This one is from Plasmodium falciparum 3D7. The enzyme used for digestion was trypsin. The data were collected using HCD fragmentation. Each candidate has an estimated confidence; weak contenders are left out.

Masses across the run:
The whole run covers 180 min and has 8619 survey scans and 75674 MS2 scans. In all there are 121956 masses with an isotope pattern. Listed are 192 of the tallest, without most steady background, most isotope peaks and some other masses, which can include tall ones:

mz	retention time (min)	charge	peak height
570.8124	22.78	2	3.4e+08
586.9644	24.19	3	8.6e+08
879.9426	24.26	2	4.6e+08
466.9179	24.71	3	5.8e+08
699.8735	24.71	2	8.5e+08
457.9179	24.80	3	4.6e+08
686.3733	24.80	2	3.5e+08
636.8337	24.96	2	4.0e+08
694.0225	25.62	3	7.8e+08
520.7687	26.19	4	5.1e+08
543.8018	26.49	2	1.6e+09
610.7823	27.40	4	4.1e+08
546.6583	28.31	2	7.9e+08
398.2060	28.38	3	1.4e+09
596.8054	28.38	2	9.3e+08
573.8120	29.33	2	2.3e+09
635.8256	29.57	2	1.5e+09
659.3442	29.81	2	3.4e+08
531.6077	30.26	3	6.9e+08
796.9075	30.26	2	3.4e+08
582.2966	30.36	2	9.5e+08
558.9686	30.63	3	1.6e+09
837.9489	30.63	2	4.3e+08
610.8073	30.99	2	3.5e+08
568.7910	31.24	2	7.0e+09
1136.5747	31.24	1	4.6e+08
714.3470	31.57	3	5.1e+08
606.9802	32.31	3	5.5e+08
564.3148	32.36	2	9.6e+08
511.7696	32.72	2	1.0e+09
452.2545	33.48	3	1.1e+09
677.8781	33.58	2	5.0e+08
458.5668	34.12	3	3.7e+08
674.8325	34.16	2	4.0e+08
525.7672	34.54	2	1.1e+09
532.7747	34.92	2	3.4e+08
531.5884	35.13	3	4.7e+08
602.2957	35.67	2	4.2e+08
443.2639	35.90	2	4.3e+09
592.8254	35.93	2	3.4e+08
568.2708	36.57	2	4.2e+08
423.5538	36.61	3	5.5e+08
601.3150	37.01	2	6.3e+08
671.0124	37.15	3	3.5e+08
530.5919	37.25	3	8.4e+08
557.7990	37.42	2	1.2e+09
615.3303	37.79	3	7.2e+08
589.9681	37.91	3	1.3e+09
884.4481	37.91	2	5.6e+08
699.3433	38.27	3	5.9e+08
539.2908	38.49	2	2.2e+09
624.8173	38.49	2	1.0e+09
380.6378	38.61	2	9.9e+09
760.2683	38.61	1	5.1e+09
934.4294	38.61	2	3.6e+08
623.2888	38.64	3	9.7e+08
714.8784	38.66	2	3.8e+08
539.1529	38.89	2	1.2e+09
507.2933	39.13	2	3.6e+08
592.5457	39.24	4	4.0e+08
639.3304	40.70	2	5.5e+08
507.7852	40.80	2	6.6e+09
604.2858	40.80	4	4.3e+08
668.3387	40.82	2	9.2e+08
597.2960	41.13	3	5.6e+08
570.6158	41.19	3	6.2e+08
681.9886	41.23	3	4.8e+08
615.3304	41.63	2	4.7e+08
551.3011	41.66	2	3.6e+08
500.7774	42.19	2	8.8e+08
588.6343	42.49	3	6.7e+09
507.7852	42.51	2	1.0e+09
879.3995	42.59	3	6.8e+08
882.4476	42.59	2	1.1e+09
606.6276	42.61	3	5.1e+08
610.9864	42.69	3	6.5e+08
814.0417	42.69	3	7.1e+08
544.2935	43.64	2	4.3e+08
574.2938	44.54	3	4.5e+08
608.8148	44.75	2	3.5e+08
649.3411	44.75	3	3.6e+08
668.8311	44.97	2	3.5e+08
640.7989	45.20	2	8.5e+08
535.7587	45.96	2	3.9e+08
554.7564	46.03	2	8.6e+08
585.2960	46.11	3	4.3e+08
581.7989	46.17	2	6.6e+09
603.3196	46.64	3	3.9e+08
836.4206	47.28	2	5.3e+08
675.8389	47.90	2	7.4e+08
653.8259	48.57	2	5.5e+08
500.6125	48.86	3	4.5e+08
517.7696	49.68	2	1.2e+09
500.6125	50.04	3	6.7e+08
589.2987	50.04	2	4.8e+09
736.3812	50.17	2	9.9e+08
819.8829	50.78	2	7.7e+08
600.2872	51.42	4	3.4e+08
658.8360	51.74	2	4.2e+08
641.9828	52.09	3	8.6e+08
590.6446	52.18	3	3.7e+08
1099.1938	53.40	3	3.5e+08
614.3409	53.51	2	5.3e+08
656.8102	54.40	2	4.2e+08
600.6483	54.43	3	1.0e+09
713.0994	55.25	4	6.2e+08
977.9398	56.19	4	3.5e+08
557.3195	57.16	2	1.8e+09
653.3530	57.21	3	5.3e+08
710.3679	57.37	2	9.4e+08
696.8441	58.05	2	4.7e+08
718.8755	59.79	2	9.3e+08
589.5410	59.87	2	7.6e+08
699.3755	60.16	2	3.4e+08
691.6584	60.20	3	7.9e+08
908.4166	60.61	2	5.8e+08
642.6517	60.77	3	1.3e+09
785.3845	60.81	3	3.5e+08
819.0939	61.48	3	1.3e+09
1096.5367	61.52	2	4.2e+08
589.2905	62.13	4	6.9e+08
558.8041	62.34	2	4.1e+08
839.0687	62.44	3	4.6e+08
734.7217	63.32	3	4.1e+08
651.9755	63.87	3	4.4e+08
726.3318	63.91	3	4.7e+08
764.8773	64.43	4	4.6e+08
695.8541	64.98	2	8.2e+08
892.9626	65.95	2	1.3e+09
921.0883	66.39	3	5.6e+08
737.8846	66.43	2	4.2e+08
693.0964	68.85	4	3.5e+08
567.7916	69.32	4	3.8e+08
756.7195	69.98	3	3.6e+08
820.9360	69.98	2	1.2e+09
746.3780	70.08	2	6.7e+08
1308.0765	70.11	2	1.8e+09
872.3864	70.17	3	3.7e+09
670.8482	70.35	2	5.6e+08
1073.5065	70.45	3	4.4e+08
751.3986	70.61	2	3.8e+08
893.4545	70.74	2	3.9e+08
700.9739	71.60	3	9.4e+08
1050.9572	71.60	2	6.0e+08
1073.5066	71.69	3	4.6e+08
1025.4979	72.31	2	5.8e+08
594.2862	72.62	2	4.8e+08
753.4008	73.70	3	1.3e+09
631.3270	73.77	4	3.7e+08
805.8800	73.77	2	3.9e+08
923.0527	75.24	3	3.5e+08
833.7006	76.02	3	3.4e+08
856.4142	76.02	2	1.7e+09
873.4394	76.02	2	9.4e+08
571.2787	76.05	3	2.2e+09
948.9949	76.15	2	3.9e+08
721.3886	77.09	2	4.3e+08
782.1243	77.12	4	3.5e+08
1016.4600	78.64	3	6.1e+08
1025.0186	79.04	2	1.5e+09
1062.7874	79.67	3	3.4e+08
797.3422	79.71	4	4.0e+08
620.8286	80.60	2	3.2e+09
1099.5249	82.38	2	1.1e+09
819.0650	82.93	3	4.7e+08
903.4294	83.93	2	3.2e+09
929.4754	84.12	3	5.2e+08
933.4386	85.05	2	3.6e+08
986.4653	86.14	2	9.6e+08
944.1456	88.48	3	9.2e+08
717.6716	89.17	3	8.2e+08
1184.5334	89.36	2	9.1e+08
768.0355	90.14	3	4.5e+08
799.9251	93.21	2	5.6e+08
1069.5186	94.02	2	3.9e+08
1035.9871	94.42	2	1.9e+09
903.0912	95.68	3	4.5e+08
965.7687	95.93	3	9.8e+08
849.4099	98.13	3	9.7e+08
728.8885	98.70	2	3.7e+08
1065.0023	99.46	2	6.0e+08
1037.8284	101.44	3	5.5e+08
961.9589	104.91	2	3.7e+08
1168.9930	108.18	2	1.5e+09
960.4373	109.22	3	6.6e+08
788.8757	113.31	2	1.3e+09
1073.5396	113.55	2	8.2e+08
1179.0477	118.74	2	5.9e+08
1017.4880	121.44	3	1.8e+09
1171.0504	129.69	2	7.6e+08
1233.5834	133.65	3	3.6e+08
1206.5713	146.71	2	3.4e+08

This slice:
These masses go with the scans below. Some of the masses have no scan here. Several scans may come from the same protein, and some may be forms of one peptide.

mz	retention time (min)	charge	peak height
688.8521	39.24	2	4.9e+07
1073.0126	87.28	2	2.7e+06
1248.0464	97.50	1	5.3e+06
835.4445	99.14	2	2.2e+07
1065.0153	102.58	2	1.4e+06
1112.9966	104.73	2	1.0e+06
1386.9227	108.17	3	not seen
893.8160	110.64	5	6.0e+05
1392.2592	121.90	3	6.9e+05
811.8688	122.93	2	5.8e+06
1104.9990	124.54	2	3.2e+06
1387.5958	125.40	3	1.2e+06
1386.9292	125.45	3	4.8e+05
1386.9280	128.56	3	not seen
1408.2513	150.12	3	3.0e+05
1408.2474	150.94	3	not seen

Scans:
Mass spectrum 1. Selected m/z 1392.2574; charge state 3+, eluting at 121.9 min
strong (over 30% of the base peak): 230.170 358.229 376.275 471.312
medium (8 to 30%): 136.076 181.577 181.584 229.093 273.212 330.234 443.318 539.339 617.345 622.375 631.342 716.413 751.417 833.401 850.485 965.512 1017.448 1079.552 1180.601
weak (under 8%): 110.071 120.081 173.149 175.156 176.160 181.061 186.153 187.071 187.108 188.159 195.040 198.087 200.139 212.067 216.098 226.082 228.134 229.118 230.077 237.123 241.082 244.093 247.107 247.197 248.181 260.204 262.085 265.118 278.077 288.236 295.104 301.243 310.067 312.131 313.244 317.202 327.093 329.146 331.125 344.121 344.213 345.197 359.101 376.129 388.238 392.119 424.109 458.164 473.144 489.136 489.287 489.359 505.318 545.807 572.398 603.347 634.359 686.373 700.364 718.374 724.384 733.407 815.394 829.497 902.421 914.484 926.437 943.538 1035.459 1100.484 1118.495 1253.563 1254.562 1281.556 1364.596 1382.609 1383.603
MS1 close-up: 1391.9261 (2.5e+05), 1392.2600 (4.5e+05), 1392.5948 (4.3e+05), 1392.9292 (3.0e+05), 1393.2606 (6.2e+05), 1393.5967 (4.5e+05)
Peak assignments:
- 376.275: y1
- 539.339: y2
- 686.373: y3
- 914.484: y5
- 358.229: b1
- 471.312: b2
- 631.342: b3
- 718.374: b4
- 833.401: b5
- 1035.459: b7
- 622.375: y3-CH4SO
- 751.417: y4-CH4SO
- 850.485: y5-CH4SO
- 965.512: y6-CH4SO
- 1079.552: y7-CH4SO
- 1180.601: y8-CH4SO
- 700.364: b4-H2O
- 815.394: b5-H2O
- 902.421: b6-H2O
- 1017.448: b7-H2O
- 1118.495: b8-H3PO4
- 1281.556: b9-H3PO4
- 1382.609: b10-H3PO4
- 330.234: a1
- 443.318: a2
- 603.347: a3
- 329.146: int. NDV
- 331.125: int. TND
- 344.121: int. NND
- 376.129: int. NNM(+15.99)
- 458.164: int. NNND
- 136.076: immonium Y
- 230.170: cleaved tag
- 1383.603: b10-H3PO4 iso1
Putative peptide: (+229.16)-QIC(+57.02)SDSDT(+79.97)YTYNNM(+15.99)NNNDVENITNDVEM(+15.99)YK(+229.16)
Assignment confidence: 0.25
Next best: (+229.16)-QIC(+57.02)SDSDTYTY(+79.97)NNM(+15.99)NNNDVENITNDVEM(+15.99)YK(+229.16) (prob. 0.25); (+229.16)-QIC(+57.02)SDSDTYTYNNM(+15.99)NNNDVENIT(+79.97)NDVEM(+15.99)YK(+229.16) (prob. 0.20); (+229.16)-QIC(+57.02)SDS(+79.97)DTYTYNNM(+15.99)NNNDVENITNDVEM(+15.99)YK(+229.16) (prob. 0.10)
Same sequence; the site is what is uncertain.
From: AP2 domain transcription factor AP2-O, putative (PF3D7_1143100, Q8IHT5)

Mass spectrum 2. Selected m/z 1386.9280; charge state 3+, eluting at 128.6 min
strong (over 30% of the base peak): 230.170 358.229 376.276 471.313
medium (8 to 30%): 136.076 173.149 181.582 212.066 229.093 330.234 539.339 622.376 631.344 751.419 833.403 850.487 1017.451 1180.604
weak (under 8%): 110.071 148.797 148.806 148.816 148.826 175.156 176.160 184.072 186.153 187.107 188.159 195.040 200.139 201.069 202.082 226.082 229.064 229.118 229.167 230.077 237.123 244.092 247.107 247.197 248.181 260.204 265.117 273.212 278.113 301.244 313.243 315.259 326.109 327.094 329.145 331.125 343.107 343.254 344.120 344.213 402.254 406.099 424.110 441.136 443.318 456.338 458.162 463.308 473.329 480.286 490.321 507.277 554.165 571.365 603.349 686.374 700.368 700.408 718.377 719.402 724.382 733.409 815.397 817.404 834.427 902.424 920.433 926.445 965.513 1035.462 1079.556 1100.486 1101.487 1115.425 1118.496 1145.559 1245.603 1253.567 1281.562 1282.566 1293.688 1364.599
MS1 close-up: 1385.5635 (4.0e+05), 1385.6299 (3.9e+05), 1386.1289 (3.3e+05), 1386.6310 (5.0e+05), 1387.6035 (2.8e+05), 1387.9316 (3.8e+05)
Peak assignments:
- 376.276: y1
- 539.339: y2
- 686.374: y3
- 358.229: b1
- 471.313: b2
- 631.344: b3
- 718.377: b4
- 833.403: b5
- 920.433: b6
- 1035.462: b7
- 622.376: y3-CH4SO
- 751.419: y4-CH4SO
- 850.487: y5-CH4SO
- 965.513: y6-CH4SO
- 1079.556: y7-CH4SO
- 1180.604: y8-CH4SO
- 1293.688: y9-CH4SO
- 700.368: b4-H2O
- 815.397: b5-H2O
- 902.424: b6-H2O
- 1017.451: b7-H2O
- 1118.496: b8-H2O
- 1281.562: b9-H2O
- 330.234: a1
- 443.318: a2
- 603.349: a3
- 329.145: int. NDV
- 331.125: int. TND
- 344.120: int. NND
- 458.162: int. NNND
- 136.076: immonium Y
- 230.170: cleaved tag
- 1282.566: b9-H2O iso1
Putative peptide: (+229.16)-QIC(+57.02)SDSDTYTY(+79.97)NNMNNNDVENITNDVEM(+15.99)YK(+229.16)
Assignment confidence: 0.30
Next best: (+229.16)-QIC(+57.02)SDSDT(+79.97)YTYNNMNNNDVENITNDVEM(+15.99)YK(+229.16) (prob. 0.20); (+229.16)-QIC(+57.02)SDSDTYTYNNMNNNDVENIT(+79.97)NDVEM(+15.99)YK(+229.16) (prob. 0.15); (+229.16)-QIC(+57.02)SDSDTYT(+79.97)YNNMNNNDVENITNDVEM(+15.99)YK(+229.16) (prob. 0.10)
Same sequence; the site is what is uncertain.
From: AP2 domain transcription factor AP2-O, putative (PF3D7_1143100, Q8IHT5), if the peptide is right

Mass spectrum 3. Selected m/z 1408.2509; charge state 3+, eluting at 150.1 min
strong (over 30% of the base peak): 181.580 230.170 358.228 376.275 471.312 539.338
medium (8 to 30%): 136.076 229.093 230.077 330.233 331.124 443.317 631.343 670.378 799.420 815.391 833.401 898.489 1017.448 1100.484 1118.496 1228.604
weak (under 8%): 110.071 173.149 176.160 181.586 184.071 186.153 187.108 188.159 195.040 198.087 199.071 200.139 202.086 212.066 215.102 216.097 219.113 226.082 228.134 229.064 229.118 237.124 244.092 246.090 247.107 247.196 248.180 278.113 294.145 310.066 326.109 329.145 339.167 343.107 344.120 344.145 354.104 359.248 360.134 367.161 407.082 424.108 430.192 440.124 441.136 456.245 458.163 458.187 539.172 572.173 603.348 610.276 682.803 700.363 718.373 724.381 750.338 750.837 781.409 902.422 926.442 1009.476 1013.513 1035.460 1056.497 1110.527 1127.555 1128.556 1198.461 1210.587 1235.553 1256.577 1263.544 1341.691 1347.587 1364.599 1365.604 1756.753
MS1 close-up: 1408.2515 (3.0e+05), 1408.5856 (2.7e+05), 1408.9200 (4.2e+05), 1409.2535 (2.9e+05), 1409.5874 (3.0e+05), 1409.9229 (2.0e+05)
Peak assignments:
- 376.275: y1
- 539.338: y2
- 670.378: y3
- 799.420: y4
- 898.489: y5
- 1013.513: y6
- 1127.555: y7
- 1228.604: y8
- 1341.691: y9
- 358.228: b1
- 471.312: b2
- 631.343: b3
- 718.373: b4
- 833.401: b5
- 1035.460: b7
- 359.248: y1-NH3
- 781.409: y4-H2O
- 1110.527: y7-NH3
- 1210.587: y8-H2O
- 700.363: b4-H2O
- 815.391: b5-H2O
- 902.422: b6-H2O
- 1017.448: b7-H2O
- 1118.496: b8-H3PO4
- 1198.461: b8-H2O
- 330.233: a1
- 443.317: a2
- 603.348: a3
- 187.108: int. DV-CO
- 198.087: int. TN-H2O
- 200.139: int. NI-CO
- 215.102: int. DV
- 216.097: int. TN
- 226.082: int. EN-H2O
- 228.134: int. NI
- 229.093: int. NN
- 229.118: int. VE
- 230.077: int. ND
- 244.092: int. EN
- 246.090: int. NM
- 278.113: int. YN
- 329.145: int. NDV
- 331.124: int. TND
- 344.120: int. NND
- 344.145: int. DVE
- 360.134: int. NNM
- 430.192: int. TNDV
- 456.245: int. VENI
- 458.163: int. NNND
- 458.187: int. NDVE
- 136.076: immonium Y
- 230.170: cleaved tag
- 1128.556: y7 iso1
Putative peptide: (+229.16)-QIC(+57.02)SDSDT(+79.97)YT(+79.97)YNNMNNNDVENITNDVEMYK(+229.16)
Assignment confidence: 0.25
Next best: (+229.16)-QIC(+57.02)SDSDT(+79.97)Y(+79.97)TYNNMNNNDVENITNDVEMYK(+229.16) (prob. 0.15); (+229.16)-QIC(+57.02)SDS(+79.97)DTY(+79.97)TYNNMNNNDVENITNDVEMYK(+229.16) (prob. 0.15); (+229.16)-QIC(+57.02)SDS(+79.97)DTYT(+79.97)YNNMNNNDVENITNDVEMYK(+229.16) (prob. 0.15)
Same sequence; the site is what is uncertain.
From: AP2 domain transcription factor AP2-O, putative (PF3D7_1143100, Q8IHT5), if the peptide is right

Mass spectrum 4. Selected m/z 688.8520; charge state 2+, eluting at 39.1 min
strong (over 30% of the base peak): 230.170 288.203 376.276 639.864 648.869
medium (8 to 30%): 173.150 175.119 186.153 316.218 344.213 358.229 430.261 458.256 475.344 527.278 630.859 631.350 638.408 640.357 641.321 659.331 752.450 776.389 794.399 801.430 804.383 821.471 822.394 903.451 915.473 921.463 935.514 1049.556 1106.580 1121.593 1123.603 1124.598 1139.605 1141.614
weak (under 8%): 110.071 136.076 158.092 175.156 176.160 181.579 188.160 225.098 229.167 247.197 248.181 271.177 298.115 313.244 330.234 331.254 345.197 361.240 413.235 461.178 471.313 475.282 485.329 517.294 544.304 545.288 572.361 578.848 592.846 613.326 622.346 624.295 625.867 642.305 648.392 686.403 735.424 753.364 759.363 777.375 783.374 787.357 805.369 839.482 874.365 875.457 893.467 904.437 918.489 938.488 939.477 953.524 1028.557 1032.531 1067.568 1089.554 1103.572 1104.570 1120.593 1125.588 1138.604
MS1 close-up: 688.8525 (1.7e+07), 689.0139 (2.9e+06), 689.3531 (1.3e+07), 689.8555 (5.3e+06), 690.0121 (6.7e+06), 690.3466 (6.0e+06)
Peak assignments:
- 376.276: y1
- 475.344: y2
- 638.408: y3
- 752.450: y4
- 344.213: b1
- 458.256: b2
- 735.424: y4-NH3
- 821.471: y5-H3PO4
- 935.514: y6-H3PO4
- 527.278: b3-H3PO4
- 641.321: b4-H3PO4
- 804.383: b5-H3PO4
- 903.451: b6-H3PO4
- 316.218: a1
- 430.261: a2
- 639.864: prec-H3PO4^2
- 136.076: immonium Y
- 230.170: cleaved tag
Putative peptide: (+229.16)-NNS(+79.97)NYVK(+229.16)
Assignment confidence: 0.99
Next best: n/a
From: AP2 domain transcription factor AP2-O, putative (PF3D7_1143100, Q8IHT5)

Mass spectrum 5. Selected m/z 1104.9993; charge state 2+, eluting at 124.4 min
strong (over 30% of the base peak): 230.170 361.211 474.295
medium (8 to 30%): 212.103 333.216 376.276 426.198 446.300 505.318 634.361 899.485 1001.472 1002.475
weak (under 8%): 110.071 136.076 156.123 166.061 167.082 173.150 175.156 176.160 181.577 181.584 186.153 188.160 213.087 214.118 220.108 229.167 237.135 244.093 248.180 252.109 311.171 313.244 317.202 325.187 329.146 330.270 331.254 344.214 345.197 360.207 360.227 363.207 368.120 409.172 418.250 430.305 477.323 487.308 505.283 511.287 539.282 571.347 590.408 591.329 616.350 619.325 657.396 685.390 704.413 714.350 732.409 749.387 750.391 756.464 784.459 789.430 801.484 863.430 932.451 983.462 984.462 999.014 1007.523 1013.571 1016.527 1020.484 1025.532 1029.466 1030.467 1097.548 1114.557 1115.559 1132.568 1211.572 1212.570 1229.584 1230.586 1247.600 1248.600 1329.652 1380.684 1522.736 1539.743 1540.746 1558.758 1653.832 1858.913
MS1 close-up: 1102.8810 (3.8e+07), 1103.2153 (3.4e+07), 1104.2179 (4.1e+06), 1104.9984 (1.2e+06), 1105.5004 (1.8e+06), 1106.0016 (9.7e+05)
Peak assignments:
- 376.276: y1
- 505.318: y2
- 634.361: y3
- 749.387: y4
- 863.430: y5
- 361.211: b1
- 474.295: b2
- 571.347: b3
- 685.390: b4
- 784.459: b5
- 899.485: b6
- 487.308: y2-H2O
- 616.350: y3-H2O
- 932.451: y6-H3PO4
- 1248.600: b9-H3PO4
- 333.216: a1
- 446.300: a2
- 657.396: a4
- 756.464: a5
- 212.103: int. PN
- 214.118: int. NV
- 311.171: int. PNV
- 325.187: int. LPN
- 329.146: int. NVD
- 426.198: int. PNVD
- 539.282: int. PNVDI
- 230.170: cleaved tag
Putative peptide: (+229.16)-MLPNVDIS(+79.97)S(+79.97)NDEEK(+229.16)
Assignment confidence: 0.99
Next best: n/a
From: AP2 domain transcription factor AP2-O, putative (PF3D7_1143100, Q8IHT5)

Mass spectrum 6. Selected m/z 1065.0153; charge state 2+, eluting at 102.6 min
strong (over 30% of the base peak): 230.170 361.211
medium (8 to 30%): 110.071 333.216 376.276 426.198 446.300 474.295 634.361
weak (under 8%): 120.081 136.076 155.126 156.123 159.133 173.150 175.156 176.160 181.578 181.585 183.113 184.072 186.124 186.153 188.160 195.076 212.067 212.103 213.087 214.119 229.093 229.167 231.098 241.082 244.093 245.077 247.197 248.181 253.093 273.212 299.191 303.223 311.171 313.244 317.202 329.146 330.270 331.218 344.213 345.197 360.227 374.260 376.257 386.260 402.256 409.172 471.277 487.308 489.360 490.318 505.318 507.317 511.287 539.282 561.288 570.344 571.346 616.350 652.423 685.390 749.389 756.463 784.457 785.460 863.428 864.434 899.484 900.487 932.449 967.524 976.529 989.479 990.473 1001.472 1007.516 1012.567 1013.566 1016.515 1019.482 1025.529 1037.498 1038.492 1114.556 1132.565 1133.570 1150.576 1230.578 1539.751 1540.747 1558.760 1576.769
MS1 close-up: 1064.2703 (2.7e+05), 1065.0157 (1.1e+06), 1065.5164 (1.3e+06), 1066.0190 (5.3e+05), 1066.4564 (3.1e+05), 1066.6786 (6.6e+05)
Against scan 5, the neutral mass is about 79.97 Da lighter. Recurring here: scan 5's b4, b5, b6, y1, y2, y3, y4 and y5.
Peak assignments:
- 376.276: y1
- 505.318: y2
- 634.361: y3
- 749.389: y4
- 863.428: y5
- 361.211: b1
- 474.295: b2
- 571.346: b3
- 685.390: b4
- 784.457: b5
- 899.484: b6
- 1012.567: b7
- 487.308: y2-H2O
- 616.350: y3-H2O
- 932.449: y6-H3PO4
- 1019.482: y7-H3PO4
- 1132.565: y8-H3PO4
- 333.216: a1
- 446.300: a2
- 756.463: a5
- 311.171: int. PNV
- 329.146: int. NVD
- 426.198: int. PNVD
- 539.282: int. PNVDI
- 230.170: cleaved tag
- 864.434: y5 iso1
- 900.487: b6 iso1
- 1013.566: b7 iso1
- 1133.570: y8-H3PO4 iso1
Putative peptide: (+229.16)-MLPNVDISS(+79.97)NDEEK(+229.16)
Assignment confidence: 0.75
Next best: (+229.16)-MLPNVDIS(+79.97)SNDEEK(+229.16) (prob. 0.25)
Same sequence; the site is what is uncertain.
From: AP2 domain transcription factor AP2-O, putative (PF3D7_1143100, Q8IHT5)

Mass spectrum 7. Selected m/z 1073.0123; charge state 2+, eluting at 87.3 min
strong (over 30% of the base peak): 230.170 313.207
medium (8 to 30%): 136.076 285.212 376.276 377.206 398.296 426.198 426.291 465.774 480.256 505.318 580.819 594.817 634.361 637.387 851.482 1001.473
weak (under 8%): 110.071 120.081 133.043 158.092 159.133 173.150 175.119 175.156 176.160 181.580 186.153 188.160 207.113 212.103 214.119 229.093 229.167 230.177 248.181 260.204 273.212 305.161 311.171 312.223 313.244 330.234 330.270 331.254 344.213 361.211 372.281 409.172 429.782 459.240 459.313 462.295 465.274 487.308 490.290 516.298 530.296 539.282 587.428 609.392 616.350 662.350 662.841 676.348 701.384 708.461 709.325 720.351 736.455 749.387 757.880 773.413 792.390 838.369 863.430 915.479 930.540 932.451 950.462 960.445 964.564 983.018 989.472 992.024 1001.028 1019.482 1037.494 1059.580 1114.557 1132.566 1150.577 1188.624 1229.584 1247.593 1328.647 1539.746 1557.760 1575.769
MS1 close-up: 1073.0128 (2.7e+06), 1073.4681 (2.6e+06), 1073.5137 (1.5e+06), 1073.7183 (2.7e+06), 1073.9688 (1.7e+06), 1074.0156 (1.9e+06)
Compared with scan 5, the neutral mass is about 63.97 Da lighter. Recurring here: scan 5's y1, y2, y3, y4 and y5.
Peak assignments:
- 376.276: y1
- 505.318: y2
- 634.361: y3
- 749.387: y4
- 863.430: y5
- 950.462: y6
- 377.206: b1
- 490.290: b2
- 701.384: b4
- 915.479: b6
- 487.308: y2-H2O
- 616.350: y3-H2O
- 932.451: y6-H2O
- 1019.482: y7-H3PO4
- 1132.566: y8-H3PO4
- 1247.593: y9-H3PO4
- 1557.760: y12-H3PO4
- 426.291: b2-CH4SO
- 637.387: b4-CH4SO
- 736.455: b5-CH4SO
- 851.482: b6-CH4SO
- 964.564: b7-CH4SO
- 462.295: a2
- 230.170: cleaved tag
Putative peptide: (+229.16)-M(+15.99)LPNVDIS(+79.97)SNDEEK(+229.16)
Assignment confidence: 0.70
Next best: (+229.16)-M(+15.99)LPNVDISS(+79.97)NDEEK(+229.16) (prob. 0.30)
Same sequence; the site is what is uncertain.
From: AP2 domain transcription factor AP2-O, putative (PF3D7_1143100, Q8IHT5)

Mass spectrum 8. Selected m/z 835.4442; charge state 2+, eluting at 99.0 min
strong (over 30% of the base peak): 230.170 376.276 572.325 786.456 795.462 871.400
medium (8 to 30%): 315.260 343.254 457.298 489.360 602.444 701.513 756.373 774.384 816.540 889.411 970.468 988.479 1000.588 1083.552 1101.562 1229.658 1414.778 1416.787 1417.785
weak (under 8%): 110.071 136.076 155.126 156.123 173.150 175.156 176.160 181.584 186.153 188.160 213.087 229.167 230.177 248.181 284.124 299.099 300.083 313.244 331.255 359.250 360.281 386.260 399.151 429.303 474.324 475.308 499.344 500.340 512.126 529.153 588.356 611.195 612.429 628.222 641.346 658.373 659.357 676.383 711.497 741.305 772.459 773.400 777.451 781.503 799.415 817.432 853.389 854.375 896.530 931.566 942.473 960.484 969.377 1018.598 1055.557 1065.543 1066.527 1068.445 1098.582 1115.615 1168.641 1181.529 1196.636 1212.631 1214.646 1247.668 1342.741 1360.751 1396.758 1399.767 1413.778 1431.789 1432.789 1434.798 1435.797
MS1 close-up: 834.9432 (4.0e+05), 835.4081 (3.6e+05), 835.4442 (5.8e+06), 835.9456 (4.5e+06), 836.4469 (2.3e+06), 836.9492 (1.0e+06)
Peak assignments:
- 376.276: y1
- 489.360: y2
- 602.444: y3
- 701.513: y4
- 816.540: y5
- 931.566: y6
- 343.254: b1
- 457.298: b2
- 572.325: b3
- 969.377: b6
- 1068.445: b7
- 1181.529: b8
- 359.250: y1-NH3
- 1000.588: y7-H3PO4
- 1115.615: y8-H3PO4
- 1229.658: y9-H3PO4
- 641.346: b4-H3PO4
- 756.373: b5-H3PO4
- 871.400: b6-H3PO4
- 970.468: b7-H3PO4
- 1083.552: b8-H3PO4
- 1196.636: b9-H3PO4
- 315.260: a1
- 429.303: a2
- 786.456: prec-H3PO4^2
- 230.170: cleaved tag
Putative peptide: (+229.16)-INDS(+79.97)DDVLIK(+229.16)
Assignment confidence: 0.99
Next best: n/a
From: AP2 domain transcription factor AP2-O, putative (PF3D7_1143100, Q8IHT5)

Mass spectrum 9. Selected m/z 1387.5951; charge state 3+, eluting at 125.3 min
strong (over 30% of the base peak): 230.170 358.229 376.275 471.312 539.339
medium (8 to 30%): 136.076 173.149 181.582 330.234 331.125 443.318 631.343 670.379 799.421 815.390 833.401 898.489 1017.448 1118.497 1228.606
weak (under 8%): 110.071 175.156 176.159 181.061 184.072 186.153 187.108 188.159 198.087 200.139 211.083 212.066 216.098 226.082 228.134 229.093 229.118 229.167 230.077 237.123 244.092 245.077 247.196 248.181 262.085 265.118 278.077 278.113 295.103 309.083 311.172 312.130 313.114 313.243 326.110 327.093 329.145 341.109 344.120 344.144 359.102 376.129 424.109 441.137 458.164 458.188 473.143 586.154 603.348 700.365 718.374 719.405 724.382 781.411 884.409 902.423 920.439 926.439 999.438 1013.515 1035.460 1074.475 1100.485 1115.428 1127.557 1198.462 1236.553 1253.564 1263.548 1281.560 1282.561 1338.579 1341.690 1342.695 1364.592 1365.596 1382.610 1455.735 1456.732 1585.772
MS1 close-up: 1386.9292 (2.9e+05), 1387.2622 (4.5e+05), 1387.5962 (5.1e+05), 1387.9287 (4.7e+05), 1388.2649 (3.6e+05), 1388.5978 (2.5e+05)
Peak assignments:
- 376.275: y1
- 539.339: y2
- 670.379: y3
- 799.421: y4
- 898.489: y5
- 1013.515: y6
- 1127.557: y7
- 1228.606: y8
- 1341.690: y9
- 1455.735: y10
- 358.229: b1
- 471.312: b2
- 631.343: b3
- 718.374: b4
- 833.401: b5
- 920.439: b6
- 1035.460: b7
- 781.411: y4-H2O
- 700.365: b4-H2O
- 815.390: b5-H2O
- 902.423: b6-H2O
- 1017.448: b7-H2O
- 1118.497: b8-H3PO4
- 1198.462: b8-H2O
- 1281.560: b9-H3PO4
- 1382.610: b10-H3PO4
- 330.234: a1
- 443.318: a2
- 603.348: a3
- 1365.596: prec-CH4SO^3
- 198.087: int. TN-H2O
- 200.139: int. NI-CO
- 216.098: int. TN
- 226.082: int. EN-H2O
- 228.134: int. NI
- 229.093: int. NN
- 229.118: int. VE
- 230.077: int. ND
- 237.123: int. YT-CO
- 244.092: int. EN
- 262.085: int. NM(+15.99)
- 265.118: int. YT
- 278.113: int. YN
- 313.114: int. TND-H2O
- 329.145: int. NDV
- 331.125: int. TND
- 344.120: int. NND
- 344.144: int. DVE
- 376.129: int. NNM(+15.99)
- 458.164: int. NNND
- 458.188: int. NDVE
- 136.076: immonium Y
- 230.170: cleaved tag
- 1282.561: b9-H3PO4 iso1
- 1342.695: y9 iso1
- 1456.732: y10 iso1
Putative peptide: (+229.16)-QIC(+57.02)SDSDT(+79.97)YTYNNM(+15.99)NNNDVENITNDVEMYK(+229.16) isolated at M+2
Assignment confidence: 0.45
Next best: (+229.16)-QIC(+57.02)SDS(+79.97)DTYTYNNM(+15.99)NNNDVENITNDVEMYK(+229.16) isolated at M+2 (prob. 0.35); (+229.16)-QIC(+57.02)SDSDTYT(+79.97)YNNM(+15.99)NNNDVENITNDVEMYK(+229.16) isolated at M+2 (prob. 0.05); (+229.16)-QIC(+57.02)SDSDTYTY(+79.97)NNM(+15.99)NNNDVENITNDVEMYK(+229.16) isolated at M+2 (prob. 0.05)
Same sequence; the site is what is uncertain.
From: AP2 domain transcription factor AP2-O, putative (PF3D7_1143100, Q8IHT5)

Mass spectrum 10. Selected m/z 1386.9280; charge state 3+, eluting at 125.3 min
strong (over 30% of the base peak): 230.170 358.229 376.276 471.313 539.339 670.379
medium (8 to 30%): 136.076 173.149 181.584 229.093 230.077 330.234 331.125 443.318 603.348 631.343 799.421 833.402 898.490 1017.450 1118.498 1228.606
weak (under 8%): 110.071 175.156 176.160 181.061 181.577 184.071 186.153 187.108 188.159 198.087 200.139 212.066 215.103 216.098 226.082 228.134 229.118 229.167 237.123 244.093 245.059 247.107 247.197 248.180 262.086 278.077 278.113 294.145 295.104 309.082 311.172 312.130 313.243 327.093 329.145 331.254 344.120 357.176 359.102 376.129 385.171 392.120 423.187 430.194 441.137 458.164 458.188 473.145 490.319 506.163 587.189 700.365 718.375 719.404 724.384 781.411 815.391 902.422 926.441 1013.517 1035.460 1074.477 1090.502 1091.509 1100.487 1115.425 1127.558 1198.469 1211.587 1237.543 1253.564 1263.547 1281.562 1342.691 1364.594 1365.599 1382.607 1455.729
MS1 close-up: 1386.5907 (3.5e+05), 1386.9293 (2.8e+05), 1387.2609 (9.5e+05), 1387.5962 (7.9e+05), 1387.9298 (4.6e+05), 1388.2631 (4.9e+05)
Peak assignments:
- 376.276: y1
- 539.339: y2
- 670.379: y3
- 799.421: y4
- 898.490: y5
- 1013.517: y6
- 1127.558: y7
- 1228.606: y8
- 1455.729: y10
- 358.229: b1
- 471.313: b2
- 631.343: b3
- 718.375: b4
- 833.402: b5
- 1115.425: b7
- 781.411: y4-H2O
- 1211.587: y8-NH3
- 700.365: b4-H2O
- 815.391: b5-H2O
- 902.422: b6-H3PO4
- 1017.450: b7-H3PO4
- 1118.498: b8-H3PO4
- 1198.469: b8-H2O
- 1281.562: b9-H3PO4
- 1382.607: b10-H3PO4
- 330.234: a1
- 443.318: a2
- 603.348: a3
- 1365.599: prec-CH4SO^3
- 187.108: int. DV-CO
- 198.087: int. TN-H2O
- 200.139: int. NI-CO
- 215.103: int. DV
- 216.098: int. TN
- 226.082: int. EN-H2O
- 228.134: int. NI
- 229.093: int. NN
- 229.118: int. VE
- 230.077: int. ND
- 244.093: int. EN
- 262.086: int. NM(+15.99)
- 278.113: int. YN
- 329.145: int. NDV
- 331.125: int. TND
- 344.120: int. NND
- 357.176: int. ENI
- 376.129: int. NNM(+15.99)
- 430.194: int. TNDV
- 458.164: int. NNND
- 458.188: int. NDVE
- 136.076: immonium Y
- 230.170: cleaved tag
Putative peptide: (+229.16)-QIC(+57.02)SDS(+79.97)DTYTYNNM(+15.99)NNNDVENITNDVEMYK(+229.16)
Assignment confidence: 0.80
Next best: (+229.16)-QIC(+57.02)SDSDT(+79.97)YTYNNM(+15.99)NNNDVENITNDVEMYK(+229.16) (prob. 0.15)
Same sequence; the site is what is uncertain.
From: AP2 domain transcription factor AP2-O, putative (PF3D7_1143100, Q8IHT5)

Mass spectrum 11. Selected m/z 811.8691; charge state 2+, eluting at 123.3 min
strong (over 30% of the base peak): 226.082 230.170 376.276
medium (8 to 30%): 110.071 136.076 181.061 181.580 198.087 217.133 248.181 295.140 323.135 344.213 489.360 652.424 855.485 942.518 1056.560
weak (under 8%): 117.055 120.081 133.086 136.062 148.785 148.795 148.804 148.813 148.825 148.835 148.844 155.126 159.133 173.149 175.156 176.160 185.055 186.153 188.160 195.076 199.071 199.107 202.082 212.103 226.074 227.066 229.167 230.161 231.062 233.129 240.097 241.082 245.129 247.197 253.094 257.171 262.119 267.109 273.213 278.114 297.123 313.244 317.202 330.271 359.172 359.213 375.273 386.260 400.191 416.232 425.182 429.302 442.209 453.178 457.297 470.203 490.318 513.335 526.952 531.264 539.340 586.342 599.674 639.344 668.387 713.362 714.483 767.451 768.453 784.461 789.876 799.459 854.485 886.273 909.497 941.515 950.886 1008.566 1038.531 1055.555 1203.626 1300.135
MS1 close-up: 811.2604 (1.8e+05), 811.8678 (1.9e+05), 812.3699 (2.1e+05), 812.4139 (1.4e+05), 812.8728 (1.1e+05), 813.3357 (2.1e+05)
Peak assignments:
- 376.276: y1
- 489.360: y2
- 652.424: y3
- 767.451: y4
- 854.485: y5
- 941.515: y6
- 1055.555: y7
- 1038.531: y7-NH3
- 226.082: b2-H3PO4
- 323.135: b3-H3PO4
- 470.203: b4-H3PO4
- 359.172: int. NPF
- 120.081: immonium F
- 136.076: immonium Y
- 230.170: cleaved tag
Putative peptide: (+42.01)-S(+79.97)NPFNSSDYIK(+229.16)
Assignment confidence: 0.99
Next best: n/a
From: AP2 domain transcription factor AP2-O, putative (PF3D7_1143100, Q8IHT5)

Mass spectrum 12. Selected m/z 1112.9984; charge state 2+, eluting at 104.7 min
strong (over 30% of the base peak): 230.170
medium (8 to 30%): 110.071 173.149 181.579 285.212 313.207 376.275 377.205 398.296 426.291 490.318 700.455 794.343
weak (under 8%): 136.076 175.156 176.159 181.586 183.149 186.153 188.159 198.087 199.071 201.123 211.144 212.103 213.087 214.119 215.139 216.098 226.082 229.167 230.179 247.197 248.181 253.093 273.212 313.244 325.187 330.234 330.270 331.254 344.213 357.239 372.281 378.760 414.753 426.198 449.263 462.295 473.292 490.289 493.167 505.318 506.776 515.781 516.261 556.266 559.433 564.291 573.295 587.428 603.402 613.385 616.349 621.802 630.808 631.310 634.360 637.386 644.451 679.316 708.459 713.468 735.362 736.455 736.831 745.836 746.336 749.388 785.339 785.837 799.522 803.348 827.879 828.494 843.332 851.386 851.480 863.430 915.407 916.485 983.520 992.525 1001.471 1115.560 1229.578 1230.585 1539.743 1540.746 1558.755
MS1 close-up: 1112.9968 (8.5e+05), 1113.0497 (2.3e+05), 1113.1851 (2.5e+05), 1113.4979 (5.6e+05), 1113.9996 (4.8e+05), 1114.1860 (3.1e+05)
Compared with scan 5, the neutral mass is about 16.00 Da heavier. Shared peaks include scan 5's y1, y2, y3, y4 and y5. Shifted by that mass: scan 5's b1 to 377.205, b2 to 490.289.
Peak assignments:
- 376.275: y1
- 505.318: y2
- 634.360: y3
- 749.388: y4
- 863.430: y5
- 377.205: b1
- 490.289: b2
- 616.349: y3-H2O
- 426.291: b2-CH4SO
- 637.386: b4-CH4SO
- 736.455: b5-CH4SO
- 851.480: b6-CH4SO
- 462.295: a2
- 230.170: cleaved tag
Putative peptide: (+229.16)-M(+15.99)LPNVDIS(+79.97)S(+79.97)NDEEK(+229.16)
Assignment confidence: 0.90
Next best: n/a
From: AP2 domain transcription factor AP2-O, putative (PF3D7_1143100, Q8IHT5)

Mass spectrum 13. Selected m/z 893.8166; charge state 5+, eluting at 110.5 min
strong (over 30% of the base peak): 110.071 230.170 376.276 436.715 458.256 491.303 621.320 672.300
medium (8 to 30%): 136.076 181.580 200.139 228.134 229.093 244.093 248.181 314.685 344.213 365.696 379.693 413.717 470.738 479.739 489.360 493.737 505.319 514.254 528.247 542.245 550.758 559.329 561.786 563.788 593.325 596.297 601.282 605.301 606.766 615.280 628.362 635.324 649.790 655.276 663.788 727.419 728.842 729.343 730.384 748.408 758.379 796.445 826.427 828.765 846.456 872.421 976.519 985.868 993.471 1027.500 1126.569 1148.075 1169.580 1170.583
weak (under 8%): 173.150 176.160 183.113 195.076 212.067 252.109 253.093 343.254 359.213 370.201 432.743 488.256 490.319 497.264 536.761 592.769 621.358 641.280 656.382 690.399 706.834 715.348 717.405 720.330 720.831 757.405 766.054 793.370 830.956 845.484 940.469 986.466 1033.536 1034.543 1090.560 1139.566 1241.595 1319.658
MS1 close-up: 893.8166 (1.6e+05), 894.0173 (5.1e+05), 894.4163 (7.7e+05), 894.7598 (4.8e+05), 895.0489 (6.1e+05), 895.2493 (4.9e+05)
Peak assignments:
- 376.276: y1
- 491.303: y2
- 628.362: y3
- 314.685: y3^2
- 757.405: y4
- 344.213: b1
- 458.256: b2
- 621.320: b3
- 758.379: b4
- 379.693: b4^2
- 872.421: b5
- 436.715: b5^2
- 986.466: b6
- 493.737: b6^2
- 550.758: b7^2
- 615.280: b8^2
- 672.300: b9^2
- 728.842: b10^2
- 370.201: y4-H2O^2
- 826.427: y5-H3PO4
- 413.717: y5-H3PO4^2
- 940.469: y6-H3PO4
- 470.738: y6-H3PO4^2
- 1027.500: y7-H3PO4
- 514.254: y7-H3PO4^2
- 1126.569: y8-H3PO4
- 563.788: y8-H3PO4^2
- 1241.595: y9-H3PO4
- 1033.536: y16-H3PO4^2
- 1148.075: y18-H3PO4^2
- 542.245: b7-NH3^2
- 606.766: b8-NH3^2
- 663.788: b9-NH3^2
- 720.330: b10-NH3^2
- 593.325: a3
- 730.384: a4
- 200.139: int. NI-CO
- 228.134: int. NI
- 229.093: int. NN
- 244.093: int. NE
- 252.109: int. HN
- 253.093: int. HD
- 110.071: immonium H
- 136.076: immonium Y
- 230.170: cleaved tag
- 720.831: b10-NH3^2 iso1
- 729.343: b10^2 iso1
Putative peptide: (+229.16)-NNYHNNNENIQM(+15.99)NNINDEVIRDVLDVSNS(+79.97)EHDK(+229.16)
Assignment confidence: 0.98
Next best: n/a
From: AP2 domain transcription factor AP2-O, putative (PF3D7_1143100, Q8IHT5)

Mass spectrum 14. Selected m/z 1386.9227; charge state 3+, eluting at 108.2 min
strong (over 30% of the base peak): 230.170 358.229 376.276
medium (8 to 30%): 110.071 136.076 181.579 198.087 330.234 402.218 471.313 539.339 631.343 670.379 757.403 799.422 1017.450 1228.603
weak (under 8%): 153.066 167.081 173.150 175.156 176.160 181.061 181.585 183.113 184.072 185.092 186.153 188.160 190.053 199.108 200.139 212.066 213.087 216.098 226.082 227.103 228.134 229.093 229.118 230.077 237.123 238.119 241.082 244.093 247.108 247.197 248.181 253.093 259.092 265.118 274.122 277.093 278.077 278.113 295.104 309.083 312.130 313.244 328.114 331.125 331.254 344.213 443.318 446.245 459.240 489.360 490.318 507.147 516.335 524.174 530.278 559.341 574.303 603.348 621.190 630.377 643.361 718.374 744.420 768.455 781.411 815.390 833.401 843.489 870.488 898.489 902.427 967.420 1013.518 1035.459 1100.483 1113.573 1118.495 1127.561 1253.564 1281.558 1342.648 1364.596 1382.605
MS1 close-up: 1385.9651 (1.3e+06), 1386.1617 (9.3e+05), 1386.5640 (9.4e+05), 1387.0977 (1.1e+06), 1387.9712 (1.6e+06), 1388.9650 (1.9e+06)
Peak assignments:
- 376.276: y1
- 539.339: y2
- 670.379: y3
- 799.422: y4
- 898.489: y5
- 1013.518: y6
- 1127.561: y7
- 1228.603: y8
- 358.229: b1
- 471.313: b2
- 631.343: b3
- 718.374: b4
- 833.401: b5
- 1035.459: b7
- 781.411: y4-H2O
- 815.390: b5-H2O
- 902.427: b6-H2O
- 1017.450: b7-H2O
- 1118.495: b8-H3PO4
- 1281.558: b9-H3PO4
- 1382.605: b10-H3PO4
- 330.234: a1
- 443.318: a2
- 603.348: a3
- 331.125: int. TND
- 136.076: immonium Y
- 230.170: cleaved tag
Putative peptide: (+229.16)-QIC(+57.02)SDSDT(+79.97)YTYNNM(+15.99)NNNDVENITNDVEMYK(+229.16)
Assignment confidence: 0.55
Next best: (+229.16)-QIC(+57.02)SDSDTYT(+79.97)YNNM(+15.99)NNNDVENITNDVEMYK(+229.16) (prob. 0.15); (+229.16)-QIC(+57.02)SDSDTYTY(+79.97)NNM(+15.99)NNNDVENITNDVEMYK(+229.16) (prob. 0.15); (+229.16)-QIC(+57.02)SDS(+79.97)DTYTYNNM(+15.99)NNNDVENITNDVEMYK(+229.16) (prob. 0.10)
Same sequence; the site is what is uncertain.
From: AP2 domain transcription factor AP2-O, putative (PF3D7_1143100, Q8IHT5)

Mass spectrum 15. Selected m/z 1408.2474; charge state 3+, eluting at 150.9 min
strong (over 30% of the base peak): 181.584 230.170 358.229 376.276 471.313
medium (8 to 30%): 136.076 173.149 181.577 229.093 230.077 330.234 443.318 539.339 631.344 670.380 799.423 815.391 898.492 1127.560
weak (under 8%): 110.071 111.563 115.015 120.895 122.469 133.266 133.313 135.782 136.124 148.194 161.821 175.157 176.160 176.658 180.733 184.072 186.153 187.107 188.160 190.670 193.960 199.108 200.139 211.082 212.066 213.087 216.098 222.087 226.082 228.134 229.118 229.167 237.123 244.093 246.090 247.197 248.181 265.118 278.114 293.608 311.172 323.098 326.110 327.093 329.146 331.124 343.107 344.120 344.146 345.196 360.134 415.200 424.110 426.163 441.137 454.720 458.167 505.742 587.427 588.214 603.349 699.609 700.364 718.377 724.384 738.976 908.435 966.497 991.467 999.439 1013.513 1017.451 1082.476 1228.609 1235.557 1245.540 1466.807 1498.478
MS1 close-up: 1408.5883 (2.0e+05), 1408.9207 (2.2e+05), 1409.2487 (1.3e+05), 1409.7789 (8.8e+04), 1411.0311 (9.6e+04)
Peak assignments:
- 376.276: y1
- 539.339: y2
- 670.380: y3
- 799.423: y4
- 898.492: y5
- 1013.513: y6
- 1127.560: y7
- 1228.609: y8
- 358.229: b1
- 471.313: b2
- 631.344: b3
- 718.377: b4
- 700.364: b4-H2O
- 815.391: b5-H2O
- 1017.451: b7-H3PO4
- 330.234: a1
- 443.318: a2
- 603.349: a3
- 200.139: int. NI-CO
- 216.098: int. TN
- 226.082: int. EN-H2O
- 228.134: int. NI
- 229.093: int. NN
- 229.118: int. VE
- 230.077: int. ND
- 237.123: int. TY-CO
- 244.093: int. EN
- 246.090: int. NM
- 265.118: int. TY
- 278.114: int. YN
- 329.146: int. NDV
- 331.124: int. TND
- 344.120: int. NND
- 344.146: int. DVE
- 360.134: int. NNM
- 458.167: int. NNND
- 136.076: immonium Y
- 230.170: cleaved tag
Putative peptide: (+229.16)-QIC(+57.02)SDS(+79.97)DTY(+79.97)TYNNMNNNDVENITNDVEMYK(+229.16)
Assignment confidence: 0.20
Next best: (+229.16)-QIC(+57.02)SDS(+79.97)DT(+79.97)YTYNNMNNNDVENITNDVEMYK(+229.16) (prob. 0.15); (+229.16)-QIC(+57.02)SDS(+79.97)DTYT(+79.97)YNNMNNNDVENITNDVEMYK(+229.16) (prob. 0.10); (+229.16)-QIC(+57.02)S(+79.97)DSDTY(+79.97)TYNNMNNNDVENITNDVEMYK(+229.16) (prob. 0.05)
Same sequence; the site is what is uncertain.
From: AP2 domain transcription factor AP2-O, putative (PF3D7_1143100, Q8IHT5), if the peptide is right

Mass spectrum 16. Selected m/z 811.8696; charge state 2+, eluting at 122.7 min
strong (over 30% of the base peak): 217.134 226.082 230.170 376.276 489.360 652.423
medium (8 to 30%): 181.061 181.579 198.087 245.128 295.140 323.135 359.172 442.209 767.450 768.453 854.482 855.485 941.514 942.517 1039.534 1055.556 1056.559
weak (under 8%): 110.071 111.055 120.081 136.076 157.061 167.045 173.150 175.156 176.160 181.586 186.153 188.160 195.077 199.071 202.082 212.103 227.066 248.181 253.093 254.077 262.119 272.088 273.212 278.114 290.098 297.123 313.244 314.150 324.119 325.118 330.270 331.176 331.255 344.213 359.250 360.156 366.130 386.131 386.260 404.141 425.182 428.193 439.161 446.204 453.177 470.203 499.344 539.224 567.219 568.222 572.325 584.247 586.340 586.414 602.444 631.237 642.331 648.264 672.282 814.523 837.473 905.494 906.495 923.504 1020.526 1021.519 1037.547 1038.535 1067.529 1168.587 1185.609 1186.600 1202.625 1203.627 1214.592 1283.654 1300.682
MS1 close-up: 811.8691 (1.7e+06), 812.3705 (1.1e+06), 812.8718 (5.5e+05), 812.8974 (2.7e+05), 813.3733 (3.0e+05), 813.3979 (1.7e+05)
The same precursor as scan 11. Shared peaks include scan 11's y1, y2, y3, y4, y5, y6 and y7.
Peak assignments:
- 376.276: y1
- 489.360: y2
- 652.423: y3
- 767.450: y4
- 854.482: y5
- 941.514: y6
- 1055.556: y7
- 1202.625: y8
- 359.250: y1-NH3
- 923.504: y6-H2O
- 1037.547: y7-H2O
- 1038.535: y7-NH3
- 1185.609: y8-NH3
- 226.082: b2-H3PO4
- 323.135: b3-H3PO4
- 470.203: b4-H3PO4
- 584.247: b5-H3PO4
- 202.082: int. NS
- 212.103: int. NP
- 217.134: int. PF-CO
- 245.128: int. PF
- 262.119: int. FN
- 272.088: int. SSD-H2O
- 290.098: int. SSD
- 359.172: int. NPF
- 366.130: int. SDY
- 404.141: int. NSSD
- 446.204: int. PFNS
- 648.264: int. PFNSSD
- 120.081: immonium F
- 136.076: immonium Y
- 230.170: cleaved tag
- 1039.534: y7-NH3 iso1
Putative peptide: (+42.01)-S(+79.97)NPFNSSDYIK(+229.16)
Assignment confidence: 0.99
Next best: n/a
From: AP2 domain transcription factor AP2-O, putative (PF3D7_1143100, Q8IHT5)

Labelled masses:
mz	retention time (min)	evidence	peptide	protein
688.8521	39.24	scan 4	(+229.16)-NNS(+79.97)NYVK(+229.16)	AP2 domain transcription factor AP2-O, putative (Q8IHT5)
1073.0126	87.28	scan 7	(+229.16)-M(+15.99)LPNVDIS(+79.97)SNDEEK(+229.16) (site uncertain)	AP2 domain transcription factor AP2-O, putative (Q8IHT5)
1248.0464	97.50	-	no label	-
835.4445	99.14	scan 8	(+229.16)-INDS(+79.97)DDVLIK(+229.16)	AP2 domain transcription factor AP2-O, putative (Q8IHT5)
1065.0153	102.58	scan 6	(+229.16)-MLPNVDISS(+79.97)NDEEK(+229.16) (site uncertain)	AP2 domain transcription factor AP2-O, putative (Q8IHT5)
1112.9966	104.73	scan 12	(+229.16)-M(+15.99)LPNVDIS(+79.97)S(+79.97)NDEEK(+229.16)	AP2 domain transcription factor AP2-O, putative (Q8IHT5)
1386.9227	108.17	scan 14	(+229.16)-QIC(+57.02)SDSDT(+79.97)YTYNNM(+15.99)NNNDVENITNDVEMYK(+229.16) (site uncertain)	AP2 domain transcription factor AP2-O, putative (Q8IHT5)
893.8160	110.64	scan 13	(+229.16)-NNYHNNNENIQM(+15.99)NNINDEVIRDVLDVSNS(+79.97)EHDK(+229.16)	AP2 domain transcription factor AP2-O, putative (Q8IHT5)
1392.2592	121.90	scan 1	(+229.16)-QIC(+57.02)SDSDT(+79.97)YTYNNM(+15.99)NNNDVENITNDVEM(+15.99)YK(+229.16) (site uncertain)	AP2 domain transcription factor AP2-O, putative (Q8IHT5)
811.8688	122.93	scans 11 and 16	(+42.01)-S(+79.97)NPFNSSDYIK(+229.16)	AP2 domain transcription factor AP2-O, putative (Q8IHT5)
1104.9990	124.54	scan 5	(+229.16)-MLPNVDIS(+79.97)S(+79.97)NDEEK(+229.16)	AP2 domain transcription factor AP2-O, putative (Q8IHT5)
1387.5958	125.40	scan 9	(+229.16)-QIC(+57.02)SDSDT(+79.97)YTYNNM(+15.99)NNNDVENITNDVEMYK(+229.16) isolated at M+2 (site uncertain)	AP2 domain transcription factor AP2-O, putative (Q8IHT5)
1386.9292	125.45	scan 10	(+229.16)-QIC(+57.02)SDS(+79.97)DTYTYNNM(+15.99)NNNDVENITNDVEMYK(+229.16) (site uncertain)	AP2 domain transcription factor AP2-O, putative (Q8IHT5)
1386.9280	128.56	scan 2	(+229.16)-QIC(+57.02)SDSDTYTY(+79.97)NNMNNNDVENITNDVEM(+15.99)YK(+229.16) (only a guess)	AP2 domain transcription factor AP2-O, putative (Q8IHT5), if the peptide is right
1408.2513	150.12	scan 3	(+229.16)-QIC(+57.02)SDSDT(+79.97)YT(+79.97)YNNMNNNDVENITNDVEMYK(+229.16) (only a guess)	AP2 domain transcription factor AP2-O, putative (Q8IHT5), if the peptide is right
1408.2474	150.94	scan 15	(+229.16)-QIC(+57.02)SDS(+79.97)DTY(+79.97)TYNNMNNNDVENITNDVEMYK(+229.16) (only a guess)	AP2 domain transcription factor AP2-O, putative (Q8IHT5), if the peptide is right

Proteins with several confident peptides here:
- Scans 1, 4, 5, 6, 7, 8, 9, 10, 11, 12, 13, 14 and 16: 6 peptides of AP2 domain transcription factor AP2-O, putative (PF3D7_1143100, Q8IHT5). These scans cover residues 2-12, 130-139, 143-175, 271-277, 334-347 and 405-434 of its 1604 residues. Scans 2, 3 and 15 may belong here too.